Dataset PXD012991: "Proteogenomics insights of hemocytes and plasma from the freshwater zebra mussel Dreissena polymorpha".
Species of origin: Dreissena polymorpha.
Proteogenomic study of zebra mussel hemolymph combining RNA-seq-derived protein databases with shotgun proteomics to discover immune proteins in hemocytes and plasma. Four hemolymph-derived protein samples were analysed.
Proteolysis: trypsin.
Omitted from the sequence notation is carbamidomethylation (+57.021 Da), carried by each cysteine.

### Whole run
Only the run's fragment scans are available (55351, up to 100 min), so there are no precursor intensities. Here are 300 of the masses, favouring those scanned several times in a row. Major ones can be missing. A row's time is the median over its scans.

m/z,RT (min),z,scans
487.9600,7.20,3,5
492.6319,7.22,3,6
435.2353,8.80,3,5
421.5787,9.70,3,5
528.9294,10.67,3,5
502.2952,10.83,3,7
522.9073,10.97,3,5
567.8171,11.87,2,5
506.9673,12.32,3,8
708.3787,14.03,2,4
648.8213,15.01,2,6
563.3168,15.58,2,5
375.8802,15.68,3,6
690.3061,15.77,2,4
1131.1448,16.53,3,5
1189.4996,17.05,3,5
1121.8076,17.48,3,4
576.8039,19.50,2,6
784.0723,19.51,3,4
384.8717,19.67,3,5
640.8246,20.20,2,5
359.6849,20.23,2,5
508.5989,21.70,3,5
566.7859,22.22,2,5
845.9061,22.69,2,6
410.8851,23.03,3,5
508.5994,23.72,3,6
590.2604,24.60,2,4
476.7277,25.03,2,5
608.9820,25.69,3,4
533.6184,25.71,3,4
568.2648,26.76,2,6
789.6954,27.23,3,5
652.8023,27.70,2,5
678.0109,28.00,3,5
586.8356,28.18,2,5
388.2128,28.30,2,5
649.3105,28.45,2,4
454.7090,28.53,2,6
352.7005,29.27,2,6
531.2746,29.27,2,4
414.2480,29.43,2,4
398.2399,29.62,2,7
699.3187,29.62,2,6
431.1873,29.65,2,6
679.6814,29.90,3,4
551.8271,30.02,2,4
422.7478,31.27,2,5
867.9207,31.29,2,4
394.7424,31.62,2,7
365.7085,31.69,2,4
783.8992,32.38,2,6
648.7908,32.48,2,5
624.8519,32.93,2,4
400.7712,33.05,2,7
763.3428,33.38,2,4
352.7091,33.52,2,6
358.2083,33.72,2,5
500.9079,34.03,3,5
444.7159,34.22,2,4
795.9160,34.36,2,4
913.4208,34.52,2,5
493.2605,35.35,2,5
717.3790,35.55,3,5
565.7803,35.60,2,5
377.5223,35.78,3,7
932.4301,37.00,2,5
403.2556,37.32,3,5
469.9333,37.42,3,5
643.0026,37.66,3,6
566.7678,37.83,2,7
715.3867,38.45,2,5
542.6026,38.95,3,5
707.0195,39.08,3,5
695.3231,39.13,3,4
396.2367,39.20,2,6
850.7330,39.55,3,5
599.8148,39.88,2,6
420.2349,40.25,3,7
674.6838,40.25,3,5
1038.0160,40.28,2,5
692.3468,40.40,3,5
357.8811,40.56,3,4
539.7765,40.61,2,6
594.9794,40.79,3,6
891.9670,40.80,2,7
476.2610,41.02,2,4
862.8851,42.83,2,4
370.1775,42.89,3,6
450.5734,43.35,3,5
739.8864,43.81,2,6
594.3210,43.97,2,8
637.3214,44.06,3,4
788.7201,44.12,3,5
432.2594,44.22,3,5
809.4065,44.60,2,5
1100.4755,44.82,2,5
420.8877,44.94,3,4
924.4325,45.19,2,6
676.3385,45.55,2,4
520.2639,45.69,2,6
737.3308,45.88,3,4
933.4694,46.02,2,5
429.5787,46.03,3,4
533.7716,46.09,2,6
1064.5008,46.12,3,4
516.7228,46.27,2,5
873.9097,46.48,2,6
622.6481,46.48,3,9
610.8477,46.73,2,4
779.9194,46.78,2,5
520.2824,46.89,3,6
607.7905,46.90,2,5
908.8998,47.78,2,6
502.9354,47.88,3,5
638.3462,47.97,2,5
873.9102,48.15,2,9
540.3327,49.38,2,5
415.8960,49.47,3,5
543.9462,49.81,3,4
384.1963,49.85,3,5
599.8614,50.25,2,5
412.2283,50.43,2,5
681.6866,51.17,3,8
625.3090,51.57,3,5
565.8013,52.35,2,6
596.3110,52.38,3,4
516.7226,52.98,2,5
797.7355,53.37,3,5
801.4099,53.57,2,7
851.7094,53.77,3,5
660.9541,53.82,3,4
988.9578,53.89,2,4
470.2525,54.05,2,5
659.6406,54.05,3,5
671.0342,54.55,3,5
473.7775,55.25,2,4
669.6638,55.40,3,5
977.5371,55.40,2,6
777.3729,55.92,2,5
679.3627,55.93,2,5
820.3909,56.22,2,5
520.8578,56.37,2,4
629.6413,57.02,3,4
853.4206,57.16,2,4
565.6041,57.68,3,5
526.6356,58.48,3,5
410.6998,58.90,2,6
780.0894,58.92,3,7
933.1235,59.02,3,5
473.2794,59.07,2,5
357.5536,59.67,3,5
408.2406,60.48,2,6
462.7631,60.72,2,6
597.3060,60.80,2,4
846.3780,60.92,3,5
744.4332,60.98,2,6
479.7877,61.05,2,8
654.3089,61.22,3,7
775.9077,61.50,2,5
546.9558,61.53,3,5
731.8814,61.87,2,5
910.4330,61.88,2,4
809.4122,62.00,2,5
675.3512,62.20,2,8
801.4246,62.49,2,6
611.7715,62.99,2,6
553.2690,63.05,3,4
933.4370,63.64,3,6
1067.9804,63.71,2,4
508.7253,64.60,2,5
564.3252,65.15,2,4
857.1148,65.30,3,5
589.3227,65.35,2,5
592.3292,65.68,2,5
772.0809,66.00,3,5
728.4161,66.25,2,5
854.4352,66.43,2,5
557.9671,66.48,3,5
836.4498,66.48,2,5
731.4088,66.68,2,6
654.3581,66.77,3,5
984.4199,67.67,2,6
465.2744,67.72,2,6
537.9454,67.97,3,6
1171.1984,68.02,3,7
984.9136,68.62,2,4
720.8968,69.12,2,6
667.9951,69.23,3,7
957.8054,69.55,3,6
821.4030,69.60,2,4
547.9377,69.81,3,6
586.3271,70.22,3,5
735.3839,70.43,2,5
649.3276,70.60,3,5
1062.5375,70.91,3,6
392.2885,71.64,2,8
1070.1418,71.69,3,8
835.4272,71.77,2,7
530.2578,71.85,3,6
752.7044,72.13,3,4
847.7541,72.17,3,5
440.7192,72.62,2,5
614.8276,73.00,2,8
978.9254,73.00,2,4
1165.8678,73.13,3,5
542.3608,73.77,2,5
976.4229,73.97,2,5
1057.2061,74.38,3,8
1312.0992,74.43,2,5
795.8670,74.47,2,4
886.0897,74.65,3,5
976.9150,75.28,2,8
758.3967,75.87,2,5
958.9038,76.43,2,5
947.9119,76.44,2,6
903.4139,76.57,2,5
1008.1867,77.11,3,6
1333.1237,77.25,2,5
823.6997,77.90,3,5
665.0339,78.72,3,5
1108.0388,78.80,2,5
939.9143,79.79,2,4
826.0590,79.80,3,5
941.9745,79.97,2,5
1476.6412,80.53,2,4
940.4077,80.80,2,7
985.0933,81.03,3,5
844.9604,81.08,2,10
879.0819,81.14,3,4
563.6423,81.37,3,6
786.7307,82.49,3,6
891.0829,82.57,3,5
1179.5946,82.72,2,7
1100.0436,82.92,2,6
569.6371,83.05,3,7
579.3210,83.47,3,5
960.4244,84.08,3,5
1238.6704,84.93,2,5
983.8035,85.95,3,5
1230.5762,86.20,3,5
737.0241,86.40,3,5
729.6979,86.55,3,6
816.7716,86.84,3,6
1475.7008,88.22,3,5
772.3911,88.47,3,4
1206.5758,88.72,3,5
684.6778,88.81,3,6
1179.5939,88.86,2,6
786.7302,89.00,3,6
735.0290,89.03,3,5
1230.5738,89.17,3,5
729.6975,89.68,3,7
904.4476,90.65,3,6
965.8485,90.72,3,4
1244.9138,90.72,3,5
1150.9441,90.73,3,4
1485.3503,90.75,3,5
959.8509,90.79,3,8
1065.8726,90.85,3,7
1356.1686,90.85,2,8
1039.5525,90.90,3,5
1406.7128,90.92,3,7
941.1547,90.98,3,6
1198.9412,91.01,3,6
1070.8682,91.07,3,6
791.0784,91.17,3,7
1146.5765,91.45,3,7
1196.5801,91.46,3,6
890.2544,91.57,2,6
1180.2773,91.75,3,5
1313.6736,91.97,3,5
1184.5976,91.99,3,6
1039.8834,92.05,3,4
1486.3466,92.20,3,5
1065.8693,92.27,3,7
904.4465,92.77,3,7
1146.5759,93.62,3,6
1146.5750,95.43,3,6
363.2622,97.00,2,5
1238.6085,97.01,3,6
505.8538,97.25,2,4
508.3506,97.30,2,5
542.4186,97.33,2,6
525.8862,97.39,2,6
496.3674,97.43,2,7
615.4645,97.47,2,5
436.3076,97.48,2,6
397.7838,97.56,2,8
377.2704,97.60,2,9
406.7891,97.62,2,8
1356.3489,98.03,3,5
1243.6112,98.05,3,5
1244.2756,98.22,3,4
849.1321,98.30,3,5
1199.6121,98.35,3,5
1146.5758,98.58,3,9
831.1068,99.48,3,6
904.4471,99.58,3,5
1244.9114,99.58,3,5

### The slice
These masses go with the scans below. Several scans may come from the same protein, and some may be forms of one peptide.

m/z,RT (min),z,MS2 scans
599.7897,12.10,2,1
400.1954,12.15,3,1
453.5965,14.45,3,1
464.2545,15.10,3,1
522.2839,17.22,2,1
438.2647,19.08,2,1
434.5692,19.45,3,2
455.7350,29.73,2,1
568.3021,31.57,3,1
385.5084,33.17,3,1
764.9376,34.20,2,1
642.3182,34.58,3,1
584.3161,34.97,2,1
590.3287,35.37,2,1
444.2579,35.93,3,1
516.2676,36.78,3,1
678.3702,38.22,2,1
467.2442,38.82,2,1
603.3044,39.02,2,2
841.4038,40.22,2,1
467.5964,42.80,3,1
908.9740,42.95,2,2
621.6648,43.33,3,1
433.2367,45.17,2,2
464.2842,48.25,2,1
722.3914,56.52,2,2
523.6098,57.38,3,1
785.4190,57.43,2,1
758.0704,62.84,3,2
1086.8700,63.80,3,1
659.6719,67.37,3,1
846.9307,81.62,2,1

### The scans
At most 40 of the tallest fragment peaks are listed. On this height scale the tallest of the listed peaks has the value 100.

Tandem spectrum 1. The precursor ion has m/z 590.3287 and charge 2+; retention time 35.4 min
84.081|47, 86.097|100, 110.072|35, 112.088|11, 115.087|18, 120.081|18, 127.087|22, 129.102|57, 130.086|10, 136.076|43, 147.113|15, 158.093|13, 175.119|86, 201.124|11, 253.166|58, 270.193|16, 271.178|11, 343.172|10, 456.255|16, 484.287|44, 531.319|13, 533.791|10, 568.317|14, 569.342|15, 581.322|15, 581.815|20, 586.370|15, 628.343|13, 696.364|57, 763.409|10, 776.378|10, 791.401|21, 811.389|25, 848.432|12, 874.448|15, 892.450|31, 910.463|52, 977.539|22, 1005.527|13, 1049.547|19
Matches:
#1 IRVDSGYTIR 99%
Source protein: Vinculin (DPMN_012852, A0A9D4N7T8)
Peaks accounted for: 86.097: Imm-L/I, 112.088: Imm-R-NH3, 136.076: Imm-Y, 158.093: y_1-NH3+, 175.119: y_1+, 253.166: b_2-NH3+, 270.193: b_2+, 271.178: y_2-NH3+, 484.287: b_4+, 533.791: y_9++, 581.322: p-H2O++, 581.815: p-NH3++, 628.343: b_6+, 696.364: y_6+, 763.409: a_7+, 791.401: b_7+, 811.389: y_7+, 874.448: b_8-H2O+, 892.450: b_8+, 910.463: y_8+, 977.539: a_9+, 1005.527: b_9+, 1049.547: y_9-NH3+

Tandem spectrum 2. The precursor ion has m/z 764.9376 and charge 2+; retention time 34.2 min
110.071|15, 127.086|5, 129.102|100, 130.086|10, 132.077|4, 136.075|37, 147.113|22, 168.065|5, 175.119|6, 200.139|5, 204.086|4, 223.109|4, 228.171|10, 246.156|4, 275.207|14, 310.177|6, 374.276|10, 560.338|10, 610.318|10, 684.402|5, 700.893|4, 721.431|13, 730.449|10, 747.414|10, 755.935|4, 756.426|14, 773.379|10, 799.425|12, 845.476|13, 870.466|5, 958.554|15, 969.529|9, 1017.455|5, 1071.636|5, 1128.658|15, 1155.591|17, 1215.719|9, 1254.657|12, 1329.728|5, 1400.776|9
Matches:
#1 KANSGLIDAVGEVKK 99%
Source protein: Vinculin (DPMN_012852, A0A9D4N7T8)
Peaks accounted for: 129.102: y_1-H2O+, 130.086: y_1-NH3+, 147.113: y_1+, 200.139: b_2+, 228.171: internal VK, 275.207: y_2+, 374.276: y_3+, 560.338: y_5+, 684.402: b_7+, 700.893: y_14++, 730.449: y_7+, 755.935: p-H2O++, 756.426: p-NH3++, 799.425: b_8+, 845.476: y_8+, 870.466: b_9+, 958.554: y_9+, 969.529: b_10+, 1071.636: y_10+, 1128.658: y_11+, 1155.591: b_12+, 1254.657: b_13+, 1329.728: y_13+, 1400.776: y_14+

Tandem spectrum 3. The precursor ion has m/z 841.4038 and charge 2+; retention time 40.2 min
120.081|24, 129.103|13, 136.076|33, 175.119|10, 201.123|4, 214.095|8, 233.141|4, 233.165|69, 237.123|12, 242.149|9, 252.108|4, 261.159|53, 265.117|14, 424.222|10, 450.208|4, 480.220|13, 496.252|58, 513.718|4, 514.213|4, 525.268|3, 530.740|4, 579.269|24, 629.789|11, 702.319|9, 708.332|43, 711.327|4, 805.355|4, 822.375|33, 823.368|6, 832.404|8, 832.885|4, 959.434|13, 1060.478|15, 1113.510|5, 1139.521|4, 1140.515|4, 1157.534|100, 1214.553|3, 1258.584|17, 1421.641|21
Matches:
#1 FIYTPTHNPDGTYR 99%
Source protein: Uncharacterized protein (DPMN_101636, A0A9D4RA92)
Peaks accounted for: 120.081: Imm-F, 136.076: Imm-Y, 175.119: y_1+, 233.165: a_2+, 237.123: internal YT-CO, 252.108: internal HN, 261.159: b_2+, 265.117: internal YT, 424.222: b_3+, 450.208: internal PTHN, 480.220: y_8++, 496.252: y_4+, 525.268: b_4+, 530.740: y_9++, 579.269: y_10++, 629.789: y_11++, 702.319: y_12-H2O++, 708.332: y_6+, 711.327: y_12++, 805.355: y_7-NH3+, 822.375: y_7+, 832.404: p-H2O++, 832.885: p-NH3++, 959.434: y_8+, 1060.478: y_9+, 1139.521: y_10-H2O+, 1140.515: y_10-NH3+, 1157.534: y_10+, 1258.584: y_11+, 1421.641: y_12+

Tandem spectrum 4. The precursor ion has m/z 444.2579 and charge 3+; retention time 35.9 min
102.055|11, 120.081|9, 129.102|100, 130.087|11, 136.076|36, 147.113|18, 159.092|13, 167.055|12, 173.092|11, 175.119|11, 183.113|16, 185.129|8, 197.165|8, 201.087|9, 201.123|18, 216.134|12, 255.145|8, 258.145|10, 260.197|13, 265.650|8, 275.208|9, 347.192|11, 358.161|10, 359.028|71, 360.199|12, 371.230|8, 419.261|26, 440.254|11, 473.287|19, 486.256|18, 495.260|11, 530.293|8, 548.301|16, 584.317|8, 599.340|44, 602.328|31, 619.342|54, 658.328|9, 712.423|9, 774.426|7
Matches:
#1 KLEDLIAEGSKK 99%
Source protein: Large ribosomal subunit protein P2 (DPMN_033989, A0A9D4M6P6)
Peaks accounted for: 102.055: Imm-E, 129.102: y_1-H2O+, 130.087: y_1-NH3+, 147.113: y_1+, 265.650: y_5-H2O++, 275.208: y_2+, 358.161: internal LED, 371.230: b_3+, 419.261: y_4+, 486.256: b_4+, 530.293: y_5-H2O+, 548.301: y_5+, 584.317: b_11-NH3++, 599.340: b_5+, 619.342: y_6+, 712.423: b_6+

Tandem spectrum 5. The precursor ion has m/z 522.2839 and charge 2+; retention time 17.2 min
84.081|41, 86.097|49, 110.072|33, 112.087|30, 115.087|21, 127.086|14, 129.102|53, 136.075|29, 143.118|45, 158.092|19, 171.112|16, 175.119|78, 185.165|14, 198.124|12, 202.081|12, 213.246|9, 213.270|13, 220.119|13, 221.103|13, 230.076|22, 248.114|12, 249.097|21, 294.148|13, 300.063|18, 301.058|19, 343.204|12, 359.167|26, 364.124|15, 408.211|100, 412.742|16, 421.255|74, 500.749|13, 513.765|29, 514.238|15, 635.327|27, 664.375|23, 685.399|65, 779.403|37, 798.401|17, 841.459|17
Matches:
#1 SDRPALASAR 90%
Source protein: Electron transfer flavoprotein alpha/beta-subunit N-terminal domain-containing protein (DPMN_110418, A0A9D4KCJ6)
Peaks accounted for: 86.097: Imm-L/I, 112.087: Imm-R-NH3, 158.092: y_1-NH3+, 175.119: y_1+, 343.204: y_7++, 359.167: b_3+, 412.742: y_8-NH3++, 421.255: y_8++, 513.765: p-NH3++, 685.399: y_7+

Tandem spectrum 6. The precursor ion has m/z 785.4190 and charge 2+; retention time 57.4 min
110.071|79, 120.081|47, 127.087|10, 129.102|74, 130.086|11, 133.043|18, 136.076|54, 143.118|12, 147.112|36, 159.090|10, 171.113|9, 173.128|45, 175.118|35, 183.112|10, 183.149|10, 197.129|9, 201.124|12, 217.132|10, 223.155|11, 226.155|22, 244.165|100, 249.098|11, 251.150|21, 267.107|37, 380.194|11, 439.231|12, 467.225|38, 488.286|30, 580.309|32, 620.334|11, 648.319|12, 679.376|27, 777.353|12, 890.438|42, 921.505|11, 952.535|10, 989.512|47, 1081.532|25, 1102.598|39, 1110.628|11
Matches:
#1 TVEHLVLECPFPK picked at isotope +1 90%
Source protein: MHD domain-containing protein (DPMN_056118, A0A9D4HR79)
Peaks accounted for: 110.071: Imm-H, 120.081: Imm-F, 129.102: y_1-H2O+, 130.086: y_1-NH3+, 133.043: Imm-C(cam), 147.112: y_1+, 173.128: a_2+, 183.112: b_2-H2O+, 201.124: b_2+, 223.155: internal HL-CO, 226.155: y_2-H2O+, 244.165: y_2+, 249.098: internal EH-H2O, 251.150: internal HL, 267.107: internal EH, 380.194: internal EHL, 439.231: a_4+, 467.225: b_4+, 488.286: y_4+, 580.309: b_5+, 620.334: y_10++, 648.319: y_5+, 679.376: b_6+, 777.353: y_6+, 890.438: y_7+, 921.505: b_8+, 989.512: y_8+, 1081.532: b_9+, 1102.598: y_9+

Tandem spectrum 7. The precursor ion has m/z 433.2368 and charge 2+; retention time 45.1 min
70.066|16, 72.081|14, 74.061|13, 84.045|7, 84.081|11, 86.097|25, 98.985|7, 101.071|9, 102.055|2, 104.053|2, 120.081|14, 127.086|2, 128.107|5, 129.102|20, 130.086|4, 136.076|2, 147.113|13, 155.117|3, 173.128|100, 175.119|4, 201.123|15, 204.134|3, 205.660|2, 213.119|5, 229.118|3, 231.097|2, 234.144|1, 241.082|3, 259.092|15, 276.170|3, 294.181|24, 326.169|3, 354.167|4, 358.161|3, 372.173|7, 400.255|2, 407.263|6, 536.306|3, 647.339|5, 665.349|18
Matches:
#1 TVEEIFK 99%
Source protein: Vinculin (DPMN_012852, A0A9D4N7T8)
Peaks accounted for: 72.081: Imm-V, 74.061: a_1+, 84.045: Imm-E-H2O, 84.081: Imm-K-NH3, 86.097: Imm-L/I, 102.055: Imm-E, 120.081: Imm-F, 129.102: y_1-H2O+, 130.086: y_1-NH3+, 147.113: y_1+, 173.128: a_2+, 201.123: b_2+, 229.118: internal VE, 231.097: internal EE-CO, 241.082: internal EE-H2O, 259.092: internal EE, 276.170: y_2-H2O+, 294.181: y_2+, 354.167: internal EEI-H2O, 358.161: internal VEE, 372.173: internal EEI, 407.263: y_3+, 536.306: y_4+, 647.339: y_5-H2O+, 665.349: y_5+

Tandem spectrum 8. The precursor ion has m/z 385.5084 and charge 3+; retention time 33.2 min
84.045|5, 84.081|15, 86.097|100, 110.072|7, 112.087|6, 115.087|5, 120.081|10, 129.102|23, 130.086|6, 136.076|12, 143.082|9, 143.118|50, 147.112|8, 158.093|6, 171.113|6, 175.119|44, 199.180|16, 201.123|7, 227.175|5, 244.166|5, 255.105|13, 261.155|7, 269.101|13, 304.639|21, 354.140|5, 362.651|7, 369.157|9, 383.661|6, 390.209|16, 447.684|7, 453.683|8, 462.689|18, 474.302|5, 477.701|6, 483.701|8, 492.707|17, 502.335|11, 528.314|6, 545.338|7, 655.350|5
Matches: not identified

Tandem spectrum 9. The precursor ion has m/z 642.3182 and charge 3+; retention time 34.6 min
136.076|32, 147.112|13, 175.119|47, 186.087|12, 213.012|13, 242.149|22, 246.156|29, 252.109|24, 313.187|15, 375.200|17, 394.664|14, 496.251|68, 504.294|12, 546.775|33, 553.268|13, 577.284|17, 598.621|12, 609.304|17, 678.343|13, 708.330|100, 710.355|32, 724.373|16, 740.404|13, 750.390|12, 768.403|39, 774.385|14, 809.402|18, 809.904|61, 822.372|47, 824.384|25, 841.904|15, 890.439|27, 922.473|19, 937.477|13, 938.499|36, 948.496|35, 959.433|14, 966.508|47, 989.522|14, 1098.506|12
Compared with scan 3, the neutral mass is about 243.14 Da heavier. The peaks in common include that scan's y_1+, y_4+, y_6+, y_7+ and y_8+. Shifted by that mass: that scan's b_2+ to 504.294 (b_4+ here), b_4+ to 768.403 (b_6+ here).
Matches:
#1 SRFIYTPTHNPDGTYR 90%
Source protein: Uncharacterized protein (DPMN_101636, A0A9D4RA92)
Peaks accounted for: 136.076: Imm-Y, 175.119: y_1+, 252.109: internal HN, 496.251: y_4+, 504.294: b_4+, 609.304: b_10++, 708.330: y_6+, 740.404: a_6+, 750.390: b_6-H2O+, 768.403: b_6+, 822.372: y_7+, 948.496: b_8-H2O+, 959.433: y_8+, 966.508: b_8+

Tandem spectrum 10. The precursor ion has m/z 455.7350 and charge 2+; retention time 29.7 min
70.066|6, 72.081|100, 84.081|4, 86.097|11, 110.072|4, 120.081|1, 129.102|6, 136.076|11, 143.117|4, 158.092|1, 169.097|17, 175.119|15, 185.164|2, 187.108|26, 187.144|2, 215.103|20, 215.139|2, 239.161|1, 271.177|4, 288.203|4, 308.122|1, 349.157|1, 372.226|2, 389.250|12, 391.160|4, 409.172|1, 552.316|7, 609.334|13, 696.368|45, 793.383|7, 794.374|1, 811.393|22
Relative to scan 1, this peptide measures about 269.19 Da lighter. Shared peaks include that scan's y_1+, y_6+ and y_7+. Moved by the same mass: scan 1's b_4+ to 215.103 (b_2+ here).
Matches:
#1 VDSGYTIR 99%
Source protein: Vinculin (DPMN_012852, A0A9D4N7T8)
Peaks accounted for: 72.081: Imm-V, 86.097: Imm-L/I, 136.076: Imm-Y, 158.092: y_1-NH3+, 175.119: y_1+, 187.108: a_2+, 187.144: internal TI-CO, 215.103: b_2+, 215.139: internal TI, 271.177: y_2-NH3+, 288.203: y_2+, 308.122: internal SGY, 372.226: y_3-NH3+, 389.250: y_3+, 409.172: internal SGYT, 552.316: y_4+, 609.334: y_5+, 696.368: y_6+, 793.383: y_7-H2O+, 794.374: y_7-NH3+, 811.393: y_7+

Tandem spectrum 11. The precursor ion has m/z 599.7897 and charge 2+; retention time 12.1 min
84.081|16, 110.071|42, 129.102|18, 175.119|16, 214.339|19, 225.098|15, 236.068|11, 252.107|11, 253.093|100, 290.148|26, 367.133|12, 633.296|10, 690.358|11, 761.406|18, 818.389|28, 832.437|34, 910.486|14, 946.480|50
Matches:
#1 DHNAASNWRK 90%
Source protein: Vinculin (DPMN_012852, A0A9D4N7T8)
Peaks accounted for: 84.081: Imm-K-NH3, 110.071: Imm-H, 129.102: y_1-H2O+, 225.098: a_2+, 252.107: internal HN, 253.093: b_2+, 367.133: b_3+, 690.358: y_5+, 761.406: y_6+, 832.437: y_7+, 946.480: y_8+

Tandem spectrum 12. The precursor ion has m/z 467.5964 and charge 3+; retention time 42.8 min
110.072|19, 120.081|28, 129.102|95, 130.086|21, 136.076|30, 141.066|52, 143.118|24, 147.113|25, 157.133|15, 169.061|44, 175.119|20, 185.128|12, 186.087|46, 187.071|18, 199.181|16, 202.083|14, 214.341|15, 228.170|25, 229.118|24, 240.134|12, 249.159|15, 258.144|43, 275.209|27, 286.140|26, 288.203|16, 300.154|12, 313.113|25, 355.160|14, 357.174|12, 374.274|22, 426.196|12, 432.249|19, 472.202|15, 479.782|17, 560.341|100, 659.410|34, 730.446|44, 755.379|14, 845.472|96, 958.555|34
Against scan 2, this peptide measures about 128.09 Da lighter. The peaks in common include that scan's y_1+, y_2+, y_3+, y_5+, y_7+, y_8+ and y_9+.
Matches:
#1 ANSGLIDAVGEVKK 99%
Source protein: Vinculin (DPMN_012852, A0A9D4N7T8)
Peaks accounted for: 129.102: y_1-H2O+, 130.086: y_1-NH3+, 147.113: y_1+, 169.061: b_2-NH3+, 186.087: b_2+, 187.071: internal DA, 202.083: internal NS, 228.170: internal VK, 229.118: internal ID, 240.134: internal SGL-H2O, 258.144: internal SGL, 275.209: y_2+, 286.140: internal DAV, 300.154: internal IDA, 313.113: b_4-NH3+, 357.174: internal AVGE, 374.274: y_3+, 426.196: b_5-NH3+, 479.782: y_9++, 560.341: y_5+, 659.410: y_6+, 730.446: y_7+, 845.472: y_8+, 958.555: y_9+

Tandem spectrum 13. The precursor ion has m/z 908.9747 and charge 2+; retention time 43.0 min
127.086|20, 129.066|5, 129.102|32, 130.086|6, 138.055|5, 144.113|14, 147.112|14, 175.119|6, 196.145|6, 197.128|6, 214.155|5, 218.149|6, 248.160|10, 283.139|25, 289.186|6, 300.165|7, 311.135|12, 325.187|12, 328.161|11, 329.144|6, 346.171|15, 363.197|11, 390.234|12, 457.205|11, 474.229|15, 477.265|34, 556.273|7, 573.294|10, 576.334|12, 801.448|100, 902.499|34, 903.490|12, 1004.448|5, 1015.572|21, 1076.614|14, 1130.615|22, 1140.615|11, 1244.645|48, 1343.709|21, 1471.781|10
Matches:
#1 SSK[+43.0058]QVNDLTPQVSTAAK 85%
Source protein: Vinculin (DPMN_012852, A0A9D4N7T8)
Peaks accounted for: 129.102: y_1-H2O+, 130.086: y_1-NH3+, 147.112: y_1+, 218.149: y_2+, 289.186: y_3+, 300.165: internal K[+43.0058]Q, 325.187: internal PQV, 328.161: b_3-H2O+, 329.144: b_3-NH3+, 346.171: b_3+, 390.234: y_4+, 457.205: b_4-NH3+, 474.229: b_4+, 477.265: y_5+, 556.273: b_5-NH3+, 573.294: b_5+, 576.334: y_6+, 801.448: y_8+, 902.499: y_9+, 1015.572: y_10+, 1130.615: y_11+, 1244.645: y_12+, 1343.709: y_13+, 1471.781: y_14+

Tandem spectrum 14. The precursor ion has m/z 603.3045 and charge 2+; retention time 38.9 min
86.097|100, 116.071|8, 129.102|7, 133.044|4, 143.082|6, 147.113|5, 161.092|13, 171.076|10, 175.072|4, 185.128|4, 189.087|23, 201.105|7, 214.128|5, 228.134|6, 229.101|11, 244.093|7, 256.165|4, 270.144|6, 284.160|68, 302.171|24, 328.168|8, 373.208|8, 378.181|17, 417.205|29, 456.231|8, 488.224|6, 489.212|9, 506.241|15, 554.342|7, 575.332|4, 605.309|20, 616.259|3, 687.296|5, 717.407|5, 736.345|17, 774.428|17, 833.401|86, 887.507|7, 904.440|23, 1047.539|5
Matches:
#1 STIAPMVQCAK 99%
Source protein: Vinculin (DPMN_012852, A0A9D4N7T8)
Peaks accounted for: 86.097: Imm-L/I, 129.102: y_1-H2O+, 133.044: Imm-C(cam), 147.113: y_1+, 161.092: a_2+, 171.076: b_2-H2O+, 185.128: internal IA, 189.087: b_2+, 201.105: internal PM-CO, 228.134: internal VQ, 229.101: internal PM, 284.160: b_3-H2O+, 302.171: b_3+, 328.168: internal PMV, 373.208: b_4+, 378.181: y_3+, 417.205: y_7++, 456.231: internal PMVQ, 489.212: y_4-NH3+, 506.241: y_4+, 605.309: y_5+, 616.259: internal PMVQC, 687.296: internal PMVQCA, 736.345: y_6+, 833.401: y_7+, 904.440: y_8+

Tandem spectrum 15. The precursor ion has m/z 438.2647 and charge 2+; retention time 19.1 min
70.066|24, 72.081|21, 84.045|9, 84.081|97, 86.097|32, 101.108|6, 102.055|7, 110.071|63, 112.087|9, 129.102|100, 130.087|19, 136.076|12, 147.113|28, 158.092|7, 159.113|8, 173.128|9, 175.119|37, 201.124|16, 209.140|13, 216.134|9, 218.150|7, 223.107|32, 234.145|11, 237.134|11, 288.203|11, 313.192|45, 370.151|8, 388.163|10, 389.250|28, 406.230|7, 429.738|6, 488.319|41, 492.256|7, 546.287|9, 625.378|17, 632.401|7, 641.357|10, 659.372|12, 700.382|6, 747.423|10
Matches:
#1 KDLISTAK 99%
Source protein: Vinculin (DPMN_012852, A0A9D4N7T8)
Peaks accounted for: 84.081: Imm-K-NH3, 86.097: Imm-L/I, 101.108: a_1+, 129.102: y_1-H2O+, 130.087: y_1-NH3+, 147.113: y_1+, 201.124: y_2-NH3+, 216.134: a_2+, 218.150: y_2+, 406.230: y_4+, 632.401: y_6+, 641.357: b_6-NH3+, 747.423: y_7+
Probable second peptide in the scan: SYHVITR, charge 2, m/z 438.24; its peaks: 175.119: y_1+, 388.163: b_3+, 389.250: y_3+, 488.319: y_4+, 625.378: y_5+

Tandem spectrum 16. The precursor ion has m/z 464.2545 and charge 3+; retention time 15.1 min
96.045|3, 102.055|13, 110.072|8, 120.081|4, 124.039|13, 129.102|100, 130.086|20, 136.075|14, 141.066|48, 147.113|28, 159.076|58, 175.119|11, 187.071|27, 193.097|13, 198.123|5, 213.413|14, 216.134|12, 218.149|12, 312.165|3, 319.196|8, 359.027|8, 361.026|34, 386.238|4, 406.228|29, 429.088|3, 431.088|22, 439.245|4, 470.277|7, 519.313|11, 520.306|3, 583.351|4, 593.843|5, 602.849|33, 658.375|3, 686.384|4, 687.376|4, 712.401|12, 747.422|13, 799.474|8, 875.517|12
Compared with scan 15, the neutral mass is about 515.23 Da heavier. Recurring here: that scan's y_1+, y_2+, y_4+ and y_7+.
Matches:
#1 GEGGSKKDLISTAK 99%
Source protein: Vinculin (DPMN_012852, A0A9D4N7T8)
Peaks accounted for: 102.055: Imm-E, 129.102: y_1-H2O+, 130.086: y_1-NH3+, 147.113: y_1+, 159.076: a_2+, 187.071: b_2+, 198.123: internal SK-H2O, 216.134: internal SK, 218.149: y_2+, 319.196: y_3+, 406.228: y_4+, 519.313: y_5+, 593.843: y_12-H2O++, 602.849: y_12++, 747.422: y_7+, 875.517: y_8+

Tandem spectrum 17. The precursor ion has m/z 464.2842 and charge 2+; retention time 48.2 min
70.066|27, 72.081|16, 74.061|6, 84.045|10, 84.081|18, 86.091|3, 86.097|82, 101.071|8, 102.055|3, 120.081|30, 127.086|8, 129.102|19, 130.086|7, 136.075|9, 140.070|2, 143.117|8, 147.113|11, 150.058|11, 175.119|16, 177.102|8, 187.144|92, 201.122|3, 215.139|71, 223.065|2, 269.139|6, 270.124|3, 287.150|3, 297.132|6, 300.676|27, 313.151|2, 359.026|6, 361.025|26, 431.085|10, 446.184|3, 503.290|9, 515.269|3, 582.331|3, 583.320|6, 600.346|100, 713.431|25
Matches:
#1 TLLPSQLR 95%
Source protein: Uncharacterized protein (DPMN_185123, A0A9D4I588)
Peaks accounted for: 70.066: Imm-P, 74.061: a_1+, 84.045: Imm-Q-NH3, 86.097: Imm-L/I, 101.071: Imm-Q, 175.119: y_1+, 187.144: a_2+, 215.139: b_2+, 300.676: y_5++, 313.151: internal PSQ, 503.290: y_4+, 582.331: y_5-H2O+, 583.320: y_5-NH3+, 600.346: y_5+, 713.431: y_6+

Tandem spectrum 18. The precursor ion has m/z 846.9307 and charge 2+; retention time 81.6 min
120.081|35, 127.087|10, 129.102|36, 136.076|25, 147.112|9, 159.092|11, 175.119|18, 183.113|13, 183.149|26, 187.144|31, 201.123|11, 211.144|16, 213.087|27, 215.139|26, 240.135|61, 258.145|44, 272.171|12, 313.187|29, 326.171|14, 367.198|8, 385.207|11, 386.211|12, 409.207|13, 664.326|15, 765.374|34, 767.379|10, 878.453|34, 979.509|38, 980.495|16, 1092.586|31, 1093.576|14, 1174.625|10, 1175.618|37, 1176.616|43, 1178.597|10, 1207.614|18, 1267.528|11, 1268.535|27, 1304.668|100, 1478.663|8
Matches:
#1 LSGMPDLTLTFMNPR 90%
Source protein: MHD domain-containing protein (DPMN_056118, A0A9D4HR79)
Peaks accounted for: 120.081: Imm-F, 175.119: y_1+, 183.113: b_2-H2O+, 187.144: internal LT-CO, 201.123: b_2+, 213.087: internal PD, 215.139: internal LT, 240.135: b_3-H2O+, 258.145: b_3+, 272.171: y_2+, 326.171: internal PDL, 386.211: y_3+, 664.326: y_5+, 765.374: y_6+, 878.453: y_7+, 979.509: y_8+, 1092.586: y_9+, 1207.614: y_10+, 1304.668: y_11+

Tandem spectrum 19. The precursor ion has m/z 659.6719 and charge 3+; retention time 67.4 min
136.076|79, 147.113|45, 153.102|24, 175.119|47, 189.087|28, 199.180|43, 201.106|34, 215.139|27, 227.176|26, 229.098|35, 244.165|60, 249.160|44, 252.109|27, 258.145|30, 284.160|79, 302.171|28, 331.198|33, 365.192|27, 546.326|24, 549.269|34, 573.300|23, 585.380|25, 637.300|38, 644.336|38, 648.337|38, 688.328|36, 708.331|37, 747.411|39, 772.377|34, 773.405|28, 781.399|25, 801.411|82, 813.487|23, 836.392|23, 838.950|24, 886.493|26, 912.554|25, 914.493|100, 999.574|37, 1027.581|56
Matches:
#1 STIAPMVQCAK[+43.0058]VVSMSPK 35%
Source protein: Vinculin (DPMN_012852, A0A9D4N7T8), if the peptide is right
Peaks accounted for: 147.113: y_1+, 189.087: b_2+, 244.165: y_2+, 284.160: b_3-H2O+, 302.171: b_3+, 331.198: y_3+, 549.269: y_5+, 648.337: y_6+, 747.411: y_7+

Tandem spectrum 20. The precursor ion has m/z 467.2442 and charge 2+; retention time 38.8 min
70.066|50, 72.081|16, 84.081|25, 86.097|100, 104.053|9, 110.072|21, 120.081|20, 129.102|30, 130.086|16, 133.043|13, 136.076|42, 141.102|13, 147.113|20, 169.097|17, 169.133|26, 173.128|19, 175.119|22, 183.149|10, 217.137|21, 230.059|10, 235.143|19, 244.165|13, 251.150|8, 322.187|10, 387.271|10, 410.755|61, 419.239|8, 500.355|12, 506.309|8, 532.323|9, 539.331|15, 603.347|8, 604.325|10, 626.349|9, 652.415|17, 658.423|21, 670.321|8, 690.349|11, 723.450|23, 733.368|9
Matches:
#1 CDSALLVR 99%
Source protein: Uncharacterized protein (DPMN_011180, A0A9D4N4J2)
Peaks accounted for: 72.081: Imm-V, 86.097: Imm-L/I, 133.043: a_1+, 175.119: y_1+, 387.271: y_3+, 500.355: y_4+, 658.423: y_6+
Probable second peptide in the scan: LPALHIAAK, charge 2, m/z 467.30; its peaks: 147.113: y_1+, 532.323: b_5+, 539.331: y_5+, 652.415: y_6+, 723.450: y_7+

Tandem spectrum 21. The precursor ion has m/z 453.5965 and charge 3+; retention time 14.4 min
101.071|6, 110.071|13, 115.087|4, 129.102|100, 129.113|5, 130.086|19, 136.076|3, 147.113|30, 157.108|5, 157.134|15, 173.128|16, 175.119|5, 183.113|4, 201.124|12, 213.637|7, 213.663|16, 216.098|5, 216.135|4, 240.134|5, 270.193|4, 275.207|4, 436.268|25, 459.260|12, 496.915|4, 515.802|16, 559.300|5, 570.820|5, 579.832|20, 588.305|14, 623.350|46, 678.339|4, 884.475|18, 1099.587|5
Matches:
#1 LSQLVRGEGGSKK 98%
Source protein: Vinculin (DPMN_012852, A0A9D4N7T8)
Peaks accounted for: 101.071: Imm-Q, 129.102: y_1-H2O+, 129.113: Imm-R, 130.086: y_1-NH3+, 147.113: y_1+, 173.128: a_2+, 183.113: b_2-H2O+, 201.124: b_2+, 216.098: internal SQ, 216.135: internal SK, 275.207: y_2+, 459.260: y_9++, 515.802: y_10++, 579.832: y_11++, 623.350: y_12++

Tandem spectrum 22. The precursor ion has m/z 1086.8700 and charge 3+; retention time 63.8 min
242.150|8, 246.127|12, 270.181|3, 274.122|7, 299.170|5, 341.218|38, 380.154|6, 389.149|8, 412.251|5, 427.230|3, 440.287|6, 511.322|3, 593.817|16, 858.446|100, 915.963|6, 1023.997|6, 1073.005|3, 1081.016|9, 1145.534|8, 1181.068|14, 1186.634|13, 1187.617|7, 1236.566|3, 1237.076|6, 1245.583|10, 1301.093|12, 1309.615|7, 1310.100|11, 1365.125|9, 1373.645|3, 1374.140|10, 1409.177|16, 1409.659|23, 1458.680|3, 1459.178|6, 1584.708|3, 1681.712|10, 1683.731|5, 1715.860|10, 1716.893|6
Matches:
#1 VLQVAQQEAENSEDPAFVDNVNRASEQLR picked at isotope +2 80%
Source protein: Vinculin (DPMN_012852, A0A9D4N7T8), if the peptide is right
Peaks accounted for: 242.150: internal LQ, 299.170: internal QVA, 341.218: b_3+, 427.230: internal QVAQ, 440.287: b_4+, 511.322: b_5+, 593.817: y_10++, 858.446: y_15++, 915.963: y_16++, 1023.997: y_18++, 1081.016: y_19++, 1145.534: y_20++, 1181.068: y_21++, 1186.634: y_10+, 1236.566: y_22-H2O++, 1237.076: y_22-NH3++, 1245.583: y_22++, 1301.093: y_23-NH3++, 1309.615: y_23++, 1365.125: y_24-NH3++, 1373.645: y_24++, 1374.140: y_24++ iso1, 1409.177: y_25++, 1409.659: b_13-NH3+, 1458.680: y_26++, 1459.178: y_26++ iso1, 1715.860: y_15+

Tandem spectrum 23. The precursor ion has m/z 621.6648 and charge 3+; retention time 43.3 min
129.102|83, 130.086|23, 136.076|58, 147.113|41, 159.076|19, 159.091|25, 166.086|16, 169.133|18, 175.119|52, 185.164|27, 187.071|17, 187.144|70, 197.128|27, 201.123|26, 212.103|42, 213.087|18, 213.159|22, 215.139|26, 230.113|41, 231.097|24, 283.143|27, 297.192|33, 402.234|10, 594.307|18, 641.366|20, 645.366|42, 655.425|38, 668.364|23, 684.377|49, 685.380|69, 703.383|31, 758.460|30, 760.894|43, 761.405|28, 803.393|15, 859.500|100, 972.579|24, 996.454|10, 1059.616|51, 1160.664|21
Matches:
#1 GATIDASSTSITLSRPTGK 99%
Source protein: RRM domain-containing protein (DPMN_173404, A0A9D4IFG8)
Peaks accounted for: 129.102: y_1-H2O+, 130.086: y_1-NH3+, 147.113: y_1+, 212.103: b_3-H2O+, 230.113: b_3+, 402.234: y_4+, 645.366: y_6+, 703.383: y_14++, 758.460: y_7+, 760.894: y_15++, 859.500: y_8+, 972.579: y_9+, 1059.616: y_10+, 1160.664: y_11+

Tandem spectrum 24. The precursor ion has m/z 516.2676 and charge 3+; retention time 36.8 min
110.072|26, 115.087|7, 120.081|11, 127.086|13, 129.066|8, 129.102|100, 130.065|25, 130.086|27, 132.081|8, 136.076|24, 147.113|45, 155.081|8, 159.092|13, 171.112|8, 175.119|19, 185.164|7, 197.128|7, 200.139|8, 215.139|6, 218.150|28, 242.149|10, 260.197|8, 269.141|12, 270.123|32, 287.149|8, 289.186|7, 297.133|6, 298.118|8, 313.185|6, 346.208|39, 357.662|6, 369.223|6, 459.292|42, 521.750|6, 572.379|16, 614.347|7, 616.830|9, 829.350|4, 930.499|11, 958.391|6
Matches:
#1 QWSSKDNEIIGAAK 99%
Source protein: Vinculin (DPMN_012852, A0A9D4N7T8)
Peaks accounted for: 129.066: internal GA, 129.102: y_1-H2O+, 130.086: y_1-NH3+, 147.113: y_1+, 159.092: Imm-W, 171.112: internal IG, 200.139: y_2-H2O+, 218.150: y_2+, 242.149: internal IGA, 287.149: a_2+, 289.186: y_3+, 297.133: b_2-H2O+, 298.118: b_2-NH3+, 313.185: internal IGAA, 346.208: y_4+, 357.662: b_6-H2O++, 459.292: y_5+, 572.379: y_6+, 616.830: y_12++, 829.350: b_7-NH3+, 930.499: y_9+, 958.391: b_8-NH3+

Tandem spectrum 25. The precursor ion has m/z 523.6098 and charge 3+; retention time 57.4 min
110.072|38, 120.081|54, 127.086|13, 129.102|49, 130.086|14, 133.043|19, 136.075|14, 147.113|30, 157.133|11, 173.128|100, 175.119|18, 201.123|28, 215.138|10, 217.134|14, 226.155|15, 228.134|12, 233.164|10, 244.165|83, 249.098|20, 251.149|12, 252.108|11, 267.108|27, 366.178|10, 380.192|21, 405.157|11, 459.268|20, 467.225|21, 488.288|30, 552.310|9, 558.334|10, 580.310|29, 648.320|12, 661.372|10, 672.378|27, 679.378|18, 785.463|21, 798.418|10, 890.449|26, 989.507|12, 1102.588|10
Matches:
#1 TVEHLVLECPFPK 99%
Source protein: MHD domain-containing protein (DPMN_056118, A0A9D4HR79)
Peaks accounted for: 110.072: Imm-H, 120.081: Imm-F, 129.102: y_1-H2O+, 130.086: y_1-NH3+, 133.043: Imm-C(cam), 147.113: y_1+, 173.128: a_2+, 201.123: b_2+, 226.155: y_2-H2O+, 244.165: y_2+, 249.098: internal EH-H2O, 251.149: internal HL, 267.108: internal EH, 366.178: internal VEH, 380.192: internal EHL, 405.157: internal CPF, 467.225: b_4+, 488.288: y_4+, 552.310: a_5+, 580.310: b_5+, 648.320: y_5+, 661.372: b_6-H2O+, 679.378: b_6+, 890.449: y_7+, 989.507: y_8+, 1102.588: y_9+

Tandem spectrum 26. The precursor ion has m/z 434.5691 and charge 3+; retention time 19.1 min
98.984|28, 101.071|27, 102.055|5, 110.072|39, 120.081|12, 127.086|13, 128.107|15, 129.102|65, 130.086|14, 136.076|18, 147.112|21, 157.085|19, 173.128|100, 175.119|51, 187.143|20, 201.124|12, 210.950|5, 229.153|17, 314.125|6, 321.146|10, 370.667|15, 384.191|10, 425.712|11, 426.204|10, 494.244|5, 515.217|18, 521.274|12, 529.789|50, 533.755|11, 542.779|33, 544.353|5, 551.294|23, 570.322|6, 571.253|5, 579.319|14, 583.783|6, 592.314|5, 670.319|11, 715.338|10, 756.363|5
Matches:
#1 TVNREDLQK[+43.0058]R 25%
Source protein: Uncharacterized protein (DPMN_101636, A0A9D4RA92), if the peptide is right
Peaks accounted for: 101.071: Imm-Q, 102.055: Imm-E, 173.128: a_2+, 175.119: y_1+, 201.124: b_2+, 515.217: internal NRED, 542.779: y_8-NH3++, 551.294: y_8++, 592.314: y_9-NH3++, 715.338: b_6+

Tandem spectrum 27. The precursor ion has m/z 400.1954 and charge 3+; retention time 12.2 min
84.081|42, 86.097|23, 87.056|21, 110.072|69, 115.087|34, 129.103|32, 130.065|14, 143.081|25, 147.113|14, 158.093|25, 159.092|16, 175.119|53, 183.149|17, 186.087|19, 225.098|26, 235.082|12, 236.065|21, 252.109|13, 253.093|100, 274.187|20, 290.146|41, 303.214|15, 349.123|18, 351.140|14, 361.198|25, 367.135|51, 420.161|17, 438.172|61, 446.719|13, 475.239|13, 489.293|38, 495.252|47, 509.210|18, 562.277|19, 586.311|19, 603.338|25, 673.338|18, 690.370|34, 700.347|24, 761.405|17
Same neutral mass as scan 11, in a different charge state and at about the same time. The peaks in common include that scan's b_2+, b_3+, y_5+ and y_6+.
Matches:
#1 DHNAASNWRK 99%
Source protein: Vinculin (DPMN_012852, A0A9D4N7T8)
Peaks accounted for: 84.081: Imm-K-NH3, 87.056: Imm-N, 110.072: Imm-H, 115.087: internal AA-CO, 129.103: y_1-H2O+, 143.081: internal AA, 147.113: y_1+, 158.093: internal NA-CO, 159.092: Imm-W, 186.087: internal NA, 225.098: a_2+, 235.082: b_2-H2O+, 252.109: internal HN, 253.093: b_2+, 303.214: y_2+, 349.123: b_3-H2O+, 367.135: b_3+, 420.161: b_4-H2O+, 438.172: b_4+, 489.293: y_3+, 509.210: b_5+, 586.311: y_4-NH3+, 603.338: y_4+, 673.338: y_5-NH3+, 690.370: y_5+, 761.405: y_6+

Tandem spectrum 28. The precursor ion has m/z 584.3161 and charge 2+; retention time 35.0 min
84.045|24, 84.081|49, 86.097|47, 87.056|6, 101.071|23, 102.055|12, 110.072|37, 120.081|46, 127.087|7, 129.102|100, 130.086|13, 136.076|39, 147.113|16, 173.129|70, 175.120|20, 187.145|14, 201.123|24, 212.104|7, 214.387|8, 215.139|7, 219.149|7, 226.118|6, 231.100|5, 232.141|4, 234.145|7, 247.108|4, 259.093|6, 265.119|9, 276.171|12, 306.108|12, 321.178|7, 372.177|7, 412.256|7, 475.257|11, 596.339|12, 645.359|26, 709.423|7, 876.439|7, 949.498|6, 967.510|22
Against scan 7, the neutral mass is about 302.16 Da heavier. The peaks in common include scan 7's b_2+ and y_1+. Shifted by that mass: that scan's y_2+ to 596.339 (y_5+ here), y_3+ to 709.423 (y_6+ here), y_5+ to 967.510 (y_8+ here).
Matches:
#1 TVEEIFKSSK 99%
Source protein: Vinculin (DPMN_012852, A0A9D4N7T8)
Peaks accounted for: 84.045: Imm-E-H2O, 84.081: Imm-K-NH3, 86.097: Imm-L/I, 102.055: Imm-E, 120.081: Imm-F, 129.102: y_1-H2O+, 130.086: y_1-NH3+, 147.113: y_1+, 173.129: a_2+, 201.123: b_2+, 234.145: y_2+, 321.178: y_3+, 372.177: internal EEI, 475.257: y_8-H2O++, 596.339: y_5+, 709.423: y_6+, 949.498: y_8-H2O+, 967.510: y_8+

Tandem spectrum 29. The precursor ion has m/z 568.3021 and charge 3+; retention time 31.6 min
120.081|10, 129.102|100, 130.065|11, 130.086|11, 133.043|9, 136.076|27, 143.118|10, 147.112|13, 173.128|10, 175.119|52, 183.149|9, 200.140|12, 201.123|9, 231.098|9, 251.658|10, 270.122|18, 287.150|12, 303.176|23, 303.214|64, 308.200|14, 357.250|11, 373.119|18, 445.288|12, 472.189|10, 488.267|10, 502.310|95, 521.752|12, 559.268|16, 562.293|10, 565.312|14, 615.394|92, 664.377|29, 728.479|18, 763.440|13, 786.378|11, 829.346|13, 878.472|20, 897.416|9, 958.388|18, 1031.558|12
Relative to scan 24, the neutral mass is about 156.10 Da heavier. Moved by the same mass: scan 24's y_1+ to 303.214 (y_2+ here), y_3+ to 445.288 (y_4+ here), y_4+ to 502.310 (y_5+ here), y_5+ to 615.394 (y_6+ here), y_6+ to 728.479 (y_7+ here).
Matches:
#1 QWSSKDNEIIGAAKR 90%
Source protein: Vinculin (DPMN_012852, A0A9D4N7T8)
Peaks accounted for: 175.119: y_1+, 200.140: internal AK, 251.658: y_5++, 287.150: a_2+, 303.214: y_2+, 308.200: y_6++, 445.288: y_4+, 502.310: y_5+, 562.293: p-H2O+++, 615.394: y_6+, 728.479: y_7+, 829.346: b_7-NH3+, 958.388: b_8-NH3+

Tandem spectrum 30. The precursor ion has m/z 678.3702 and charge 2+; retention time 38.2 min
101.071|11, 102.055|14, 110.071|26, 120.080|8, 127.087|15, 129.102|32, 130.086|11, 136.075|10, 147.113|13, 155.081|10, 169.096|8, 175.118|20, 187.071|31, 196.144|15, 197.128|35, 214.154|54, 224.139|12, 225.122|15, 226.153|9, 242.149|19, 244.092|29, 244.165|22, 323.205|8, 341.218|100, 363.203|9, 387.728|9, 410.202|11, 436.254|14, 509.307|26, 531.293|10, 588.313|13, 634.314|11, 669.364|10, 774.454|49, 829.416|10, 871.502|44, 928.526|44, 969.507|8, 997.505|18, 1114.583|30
Matches:
#1 GAVAEGPASKKGQR 45%
Source protein: Secreted protein (DPMN_034393, A0A9D4RK18), if the peptide is right
Peaks accounted for: 101.071: a_2+, 102.055: Imm-E, 175.118: y_1+, 242.149: internal AVA, 387.728: y_7++, 410.202: b_5-H2O+, 436.254: y_8++, 669.364: p-H2O++, 774.454: y_7+, 871.502: y_8+, 928.526: y_9+

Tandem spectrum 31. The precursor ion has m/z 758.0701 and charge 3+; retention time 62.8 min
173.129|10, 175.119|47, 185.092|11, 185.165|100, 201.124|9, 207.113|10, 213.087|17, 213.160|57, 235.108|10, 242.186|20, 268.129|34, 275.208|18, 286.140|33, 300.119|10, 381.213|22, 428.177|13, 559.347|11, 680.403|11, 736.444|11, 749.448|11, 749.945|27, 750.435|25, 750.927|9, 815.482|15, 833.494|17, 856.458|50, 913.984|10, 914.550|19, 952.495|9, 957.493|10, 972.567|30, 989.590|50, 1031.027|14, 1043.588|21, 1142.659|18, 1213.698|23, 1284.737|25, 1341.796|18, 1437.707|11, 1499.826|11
Matches:
#1 IVFSNPDSQAAVEHFELLKK 90%
Source protein: Vinculin (DPMN_012852, A0A9D4N7T8)
Peaks accounted for: 185.165: a_2+, 213.160: b_2+, 275.208: y_2+, 300.119: internal PDS, 428.177: internal PDSQ, 856.458: y_15++, 914.550: y_7+, 1043.588: y_8+, 1142.659: y_9+, 1213.698: y_10+, 1284.737: y_11+, 1499.826: y_13+

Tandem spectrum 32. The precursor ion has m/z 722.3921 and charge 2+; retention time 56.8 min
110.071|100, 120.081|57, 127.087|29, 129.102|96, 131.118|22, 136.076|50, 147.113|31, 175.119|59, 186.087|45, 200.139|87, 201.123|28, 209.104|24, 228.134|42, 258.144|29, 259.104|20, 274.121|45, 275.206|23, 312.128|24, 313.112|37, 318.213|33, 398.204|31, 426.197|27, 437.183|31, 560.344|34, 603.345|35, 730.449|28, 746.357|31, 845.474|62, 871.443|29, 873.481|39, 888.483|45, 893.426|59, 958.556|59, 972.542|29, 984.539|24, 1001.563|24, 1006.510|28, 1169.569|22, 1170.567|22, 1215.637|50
Matches: unidentified

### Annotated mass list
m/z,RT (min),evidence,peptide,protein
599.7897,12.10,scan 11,DHNAASNWRK,Vinculin (A0A9D4N7T8)
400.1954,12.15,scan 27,DHNAASNWRK,Vinculin (A0A9D4N7T8)
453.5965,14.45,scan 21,LSQLVRGEGGSKK,Vinculin (A0A9D4N7T8)
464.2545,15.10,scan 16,GEGGSKKDLISTAK,Vinculin (A0A9D4N7T8)
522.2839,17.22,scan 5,SDRPALASAR,Electron transfer flavoprotein alpha/beta-subunit N-terminal domain-containing protein (A0A9D4KCJ6)
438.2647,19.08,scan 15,KDLISTAK,Vinculin (A0A9D4N7T8)
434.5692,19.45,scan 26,TVNREDLQK[+43.0058]R (only a guess),"Uncharacterized protein (A0A9D4RA92), if the peptide is right"
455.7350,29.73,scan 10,VDSGYTIR,Vinculin (A0A9D4N7T8)
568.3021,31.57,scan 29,QWSSKDNEIIGAAKR,Vinculin (A0A9D4N7T8)
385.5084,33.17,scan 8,no label,-
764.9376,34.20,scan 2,KANSGLIDAVGEVKK,Vinculin (A0A9D4N7T8)
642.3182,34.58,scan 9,SRFIYTPTHNPDGTYR,Uncharacterized protein (A0A9D4RA92)
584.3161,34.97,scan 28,TVEEIFKSSK,Vinculin (A0A9D4N7T8)
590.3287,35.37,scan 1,IRVDSGYTIR,Vinculin (A0A9D4N7T8)
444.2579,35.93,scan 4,KLEDLIAEGSKK,Large ribosomal subunit protein P2 (A0A9D4M6P6)
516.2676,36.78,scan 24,QWSSKDNEIIGAAK,Vinculin (A0A9D4N7T8)
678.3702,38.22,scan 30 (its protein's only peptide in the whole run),GAVAEGPASKKGQR (only a guess),"Secreted protein (A0A9D4RK18), if the peptide is right (rests on one peptide)"
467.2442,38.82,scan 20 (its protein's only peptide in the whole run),CDSALLVR,Uncharacterized protein (A0A9D4N4J2) (rests on one peptide)
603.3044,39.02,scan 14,STIAPMVQCAK,Vinculin (A0A9D4N7T8)
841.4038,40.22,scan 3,FIYTPTHNPDGTYR,Uncharacterized protein (A0A9D4RA92)
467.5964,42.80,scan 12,ANSGLIDAVGEVKK,Vinculin (A0A9D4N7T8)
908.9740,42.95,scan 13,SSK[+43.0058]QVNDLTPQVSTAAK,Vinculin (A0A9D4N7T8)
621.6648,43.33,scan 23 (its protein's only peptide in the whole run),GATIDASSTSITLSRPTGK,RRM domain-containing protein (A0A9D4IFG8) (rests on one peptide)
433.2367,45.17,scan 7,TVEEIFK,Vinculin (A0A9D4N7T8)
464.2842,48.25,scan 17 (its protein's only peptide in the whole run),TLLPSQLR,Uncharacterized protein (A0A9D4I588) (rests on one peptide)
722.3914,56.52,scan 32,no label,-
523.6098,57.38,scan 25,TVEHLVLECPFPK,MHD domain-containing protein (A0A9D4HR79)
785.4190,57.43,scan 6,TVEHLVLECPFPK picked at isotope +1,MHD domain-containing protein (A0A9D4HR79)
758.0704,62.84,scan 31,IVFSNPDSQAAVEHFELLKK,Vinculin (A0A9D4N7T8)
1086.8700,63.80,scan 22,VLQVAQQEAENSEDPAFVDNVNRASEQLR picked at isotope +2 (uncertain),"Vinculin (A0A9D4N7T8), if the peptide is right"
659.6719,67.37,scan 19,STIAPMVQCAK[+43.0058]VVSMSPK (only a guess),"Vinculin (A0A9D4N7T8), if the peptide is right"
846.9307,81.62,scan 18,LSGMPDLTLTFMNPR,MHD domain-containing protein (A0A9D4HR79)

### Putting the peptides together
- Scans 1, 2, 7, 10, 11, 12, 13, 14, 15, 16, 21, 24, 27, 28, 29 and 31: 15 peptides of Vinculin (DPMN_012852, A0A9D4N7T8). These scans cover residues 531-574, 666-676, 684-707, 856-870, 878-897 and 991-1000 of its 1009 residues. Scans 19 and 22 may belong here too.
- Scans 3 and 9: 2 peptides of Uncharacterized protein (DPMN_101636, A0A9D4RA92). These scans cover residues 6-21 of its 123 residues. Scan 26 may belong here too.
- Scans 6, 18 and 25: 2 peptides of MHD domain-containing protein (DPMN_056118, A0A9D4HR79). These scans cover residues 213-227 and 304-316 of its 418 residues.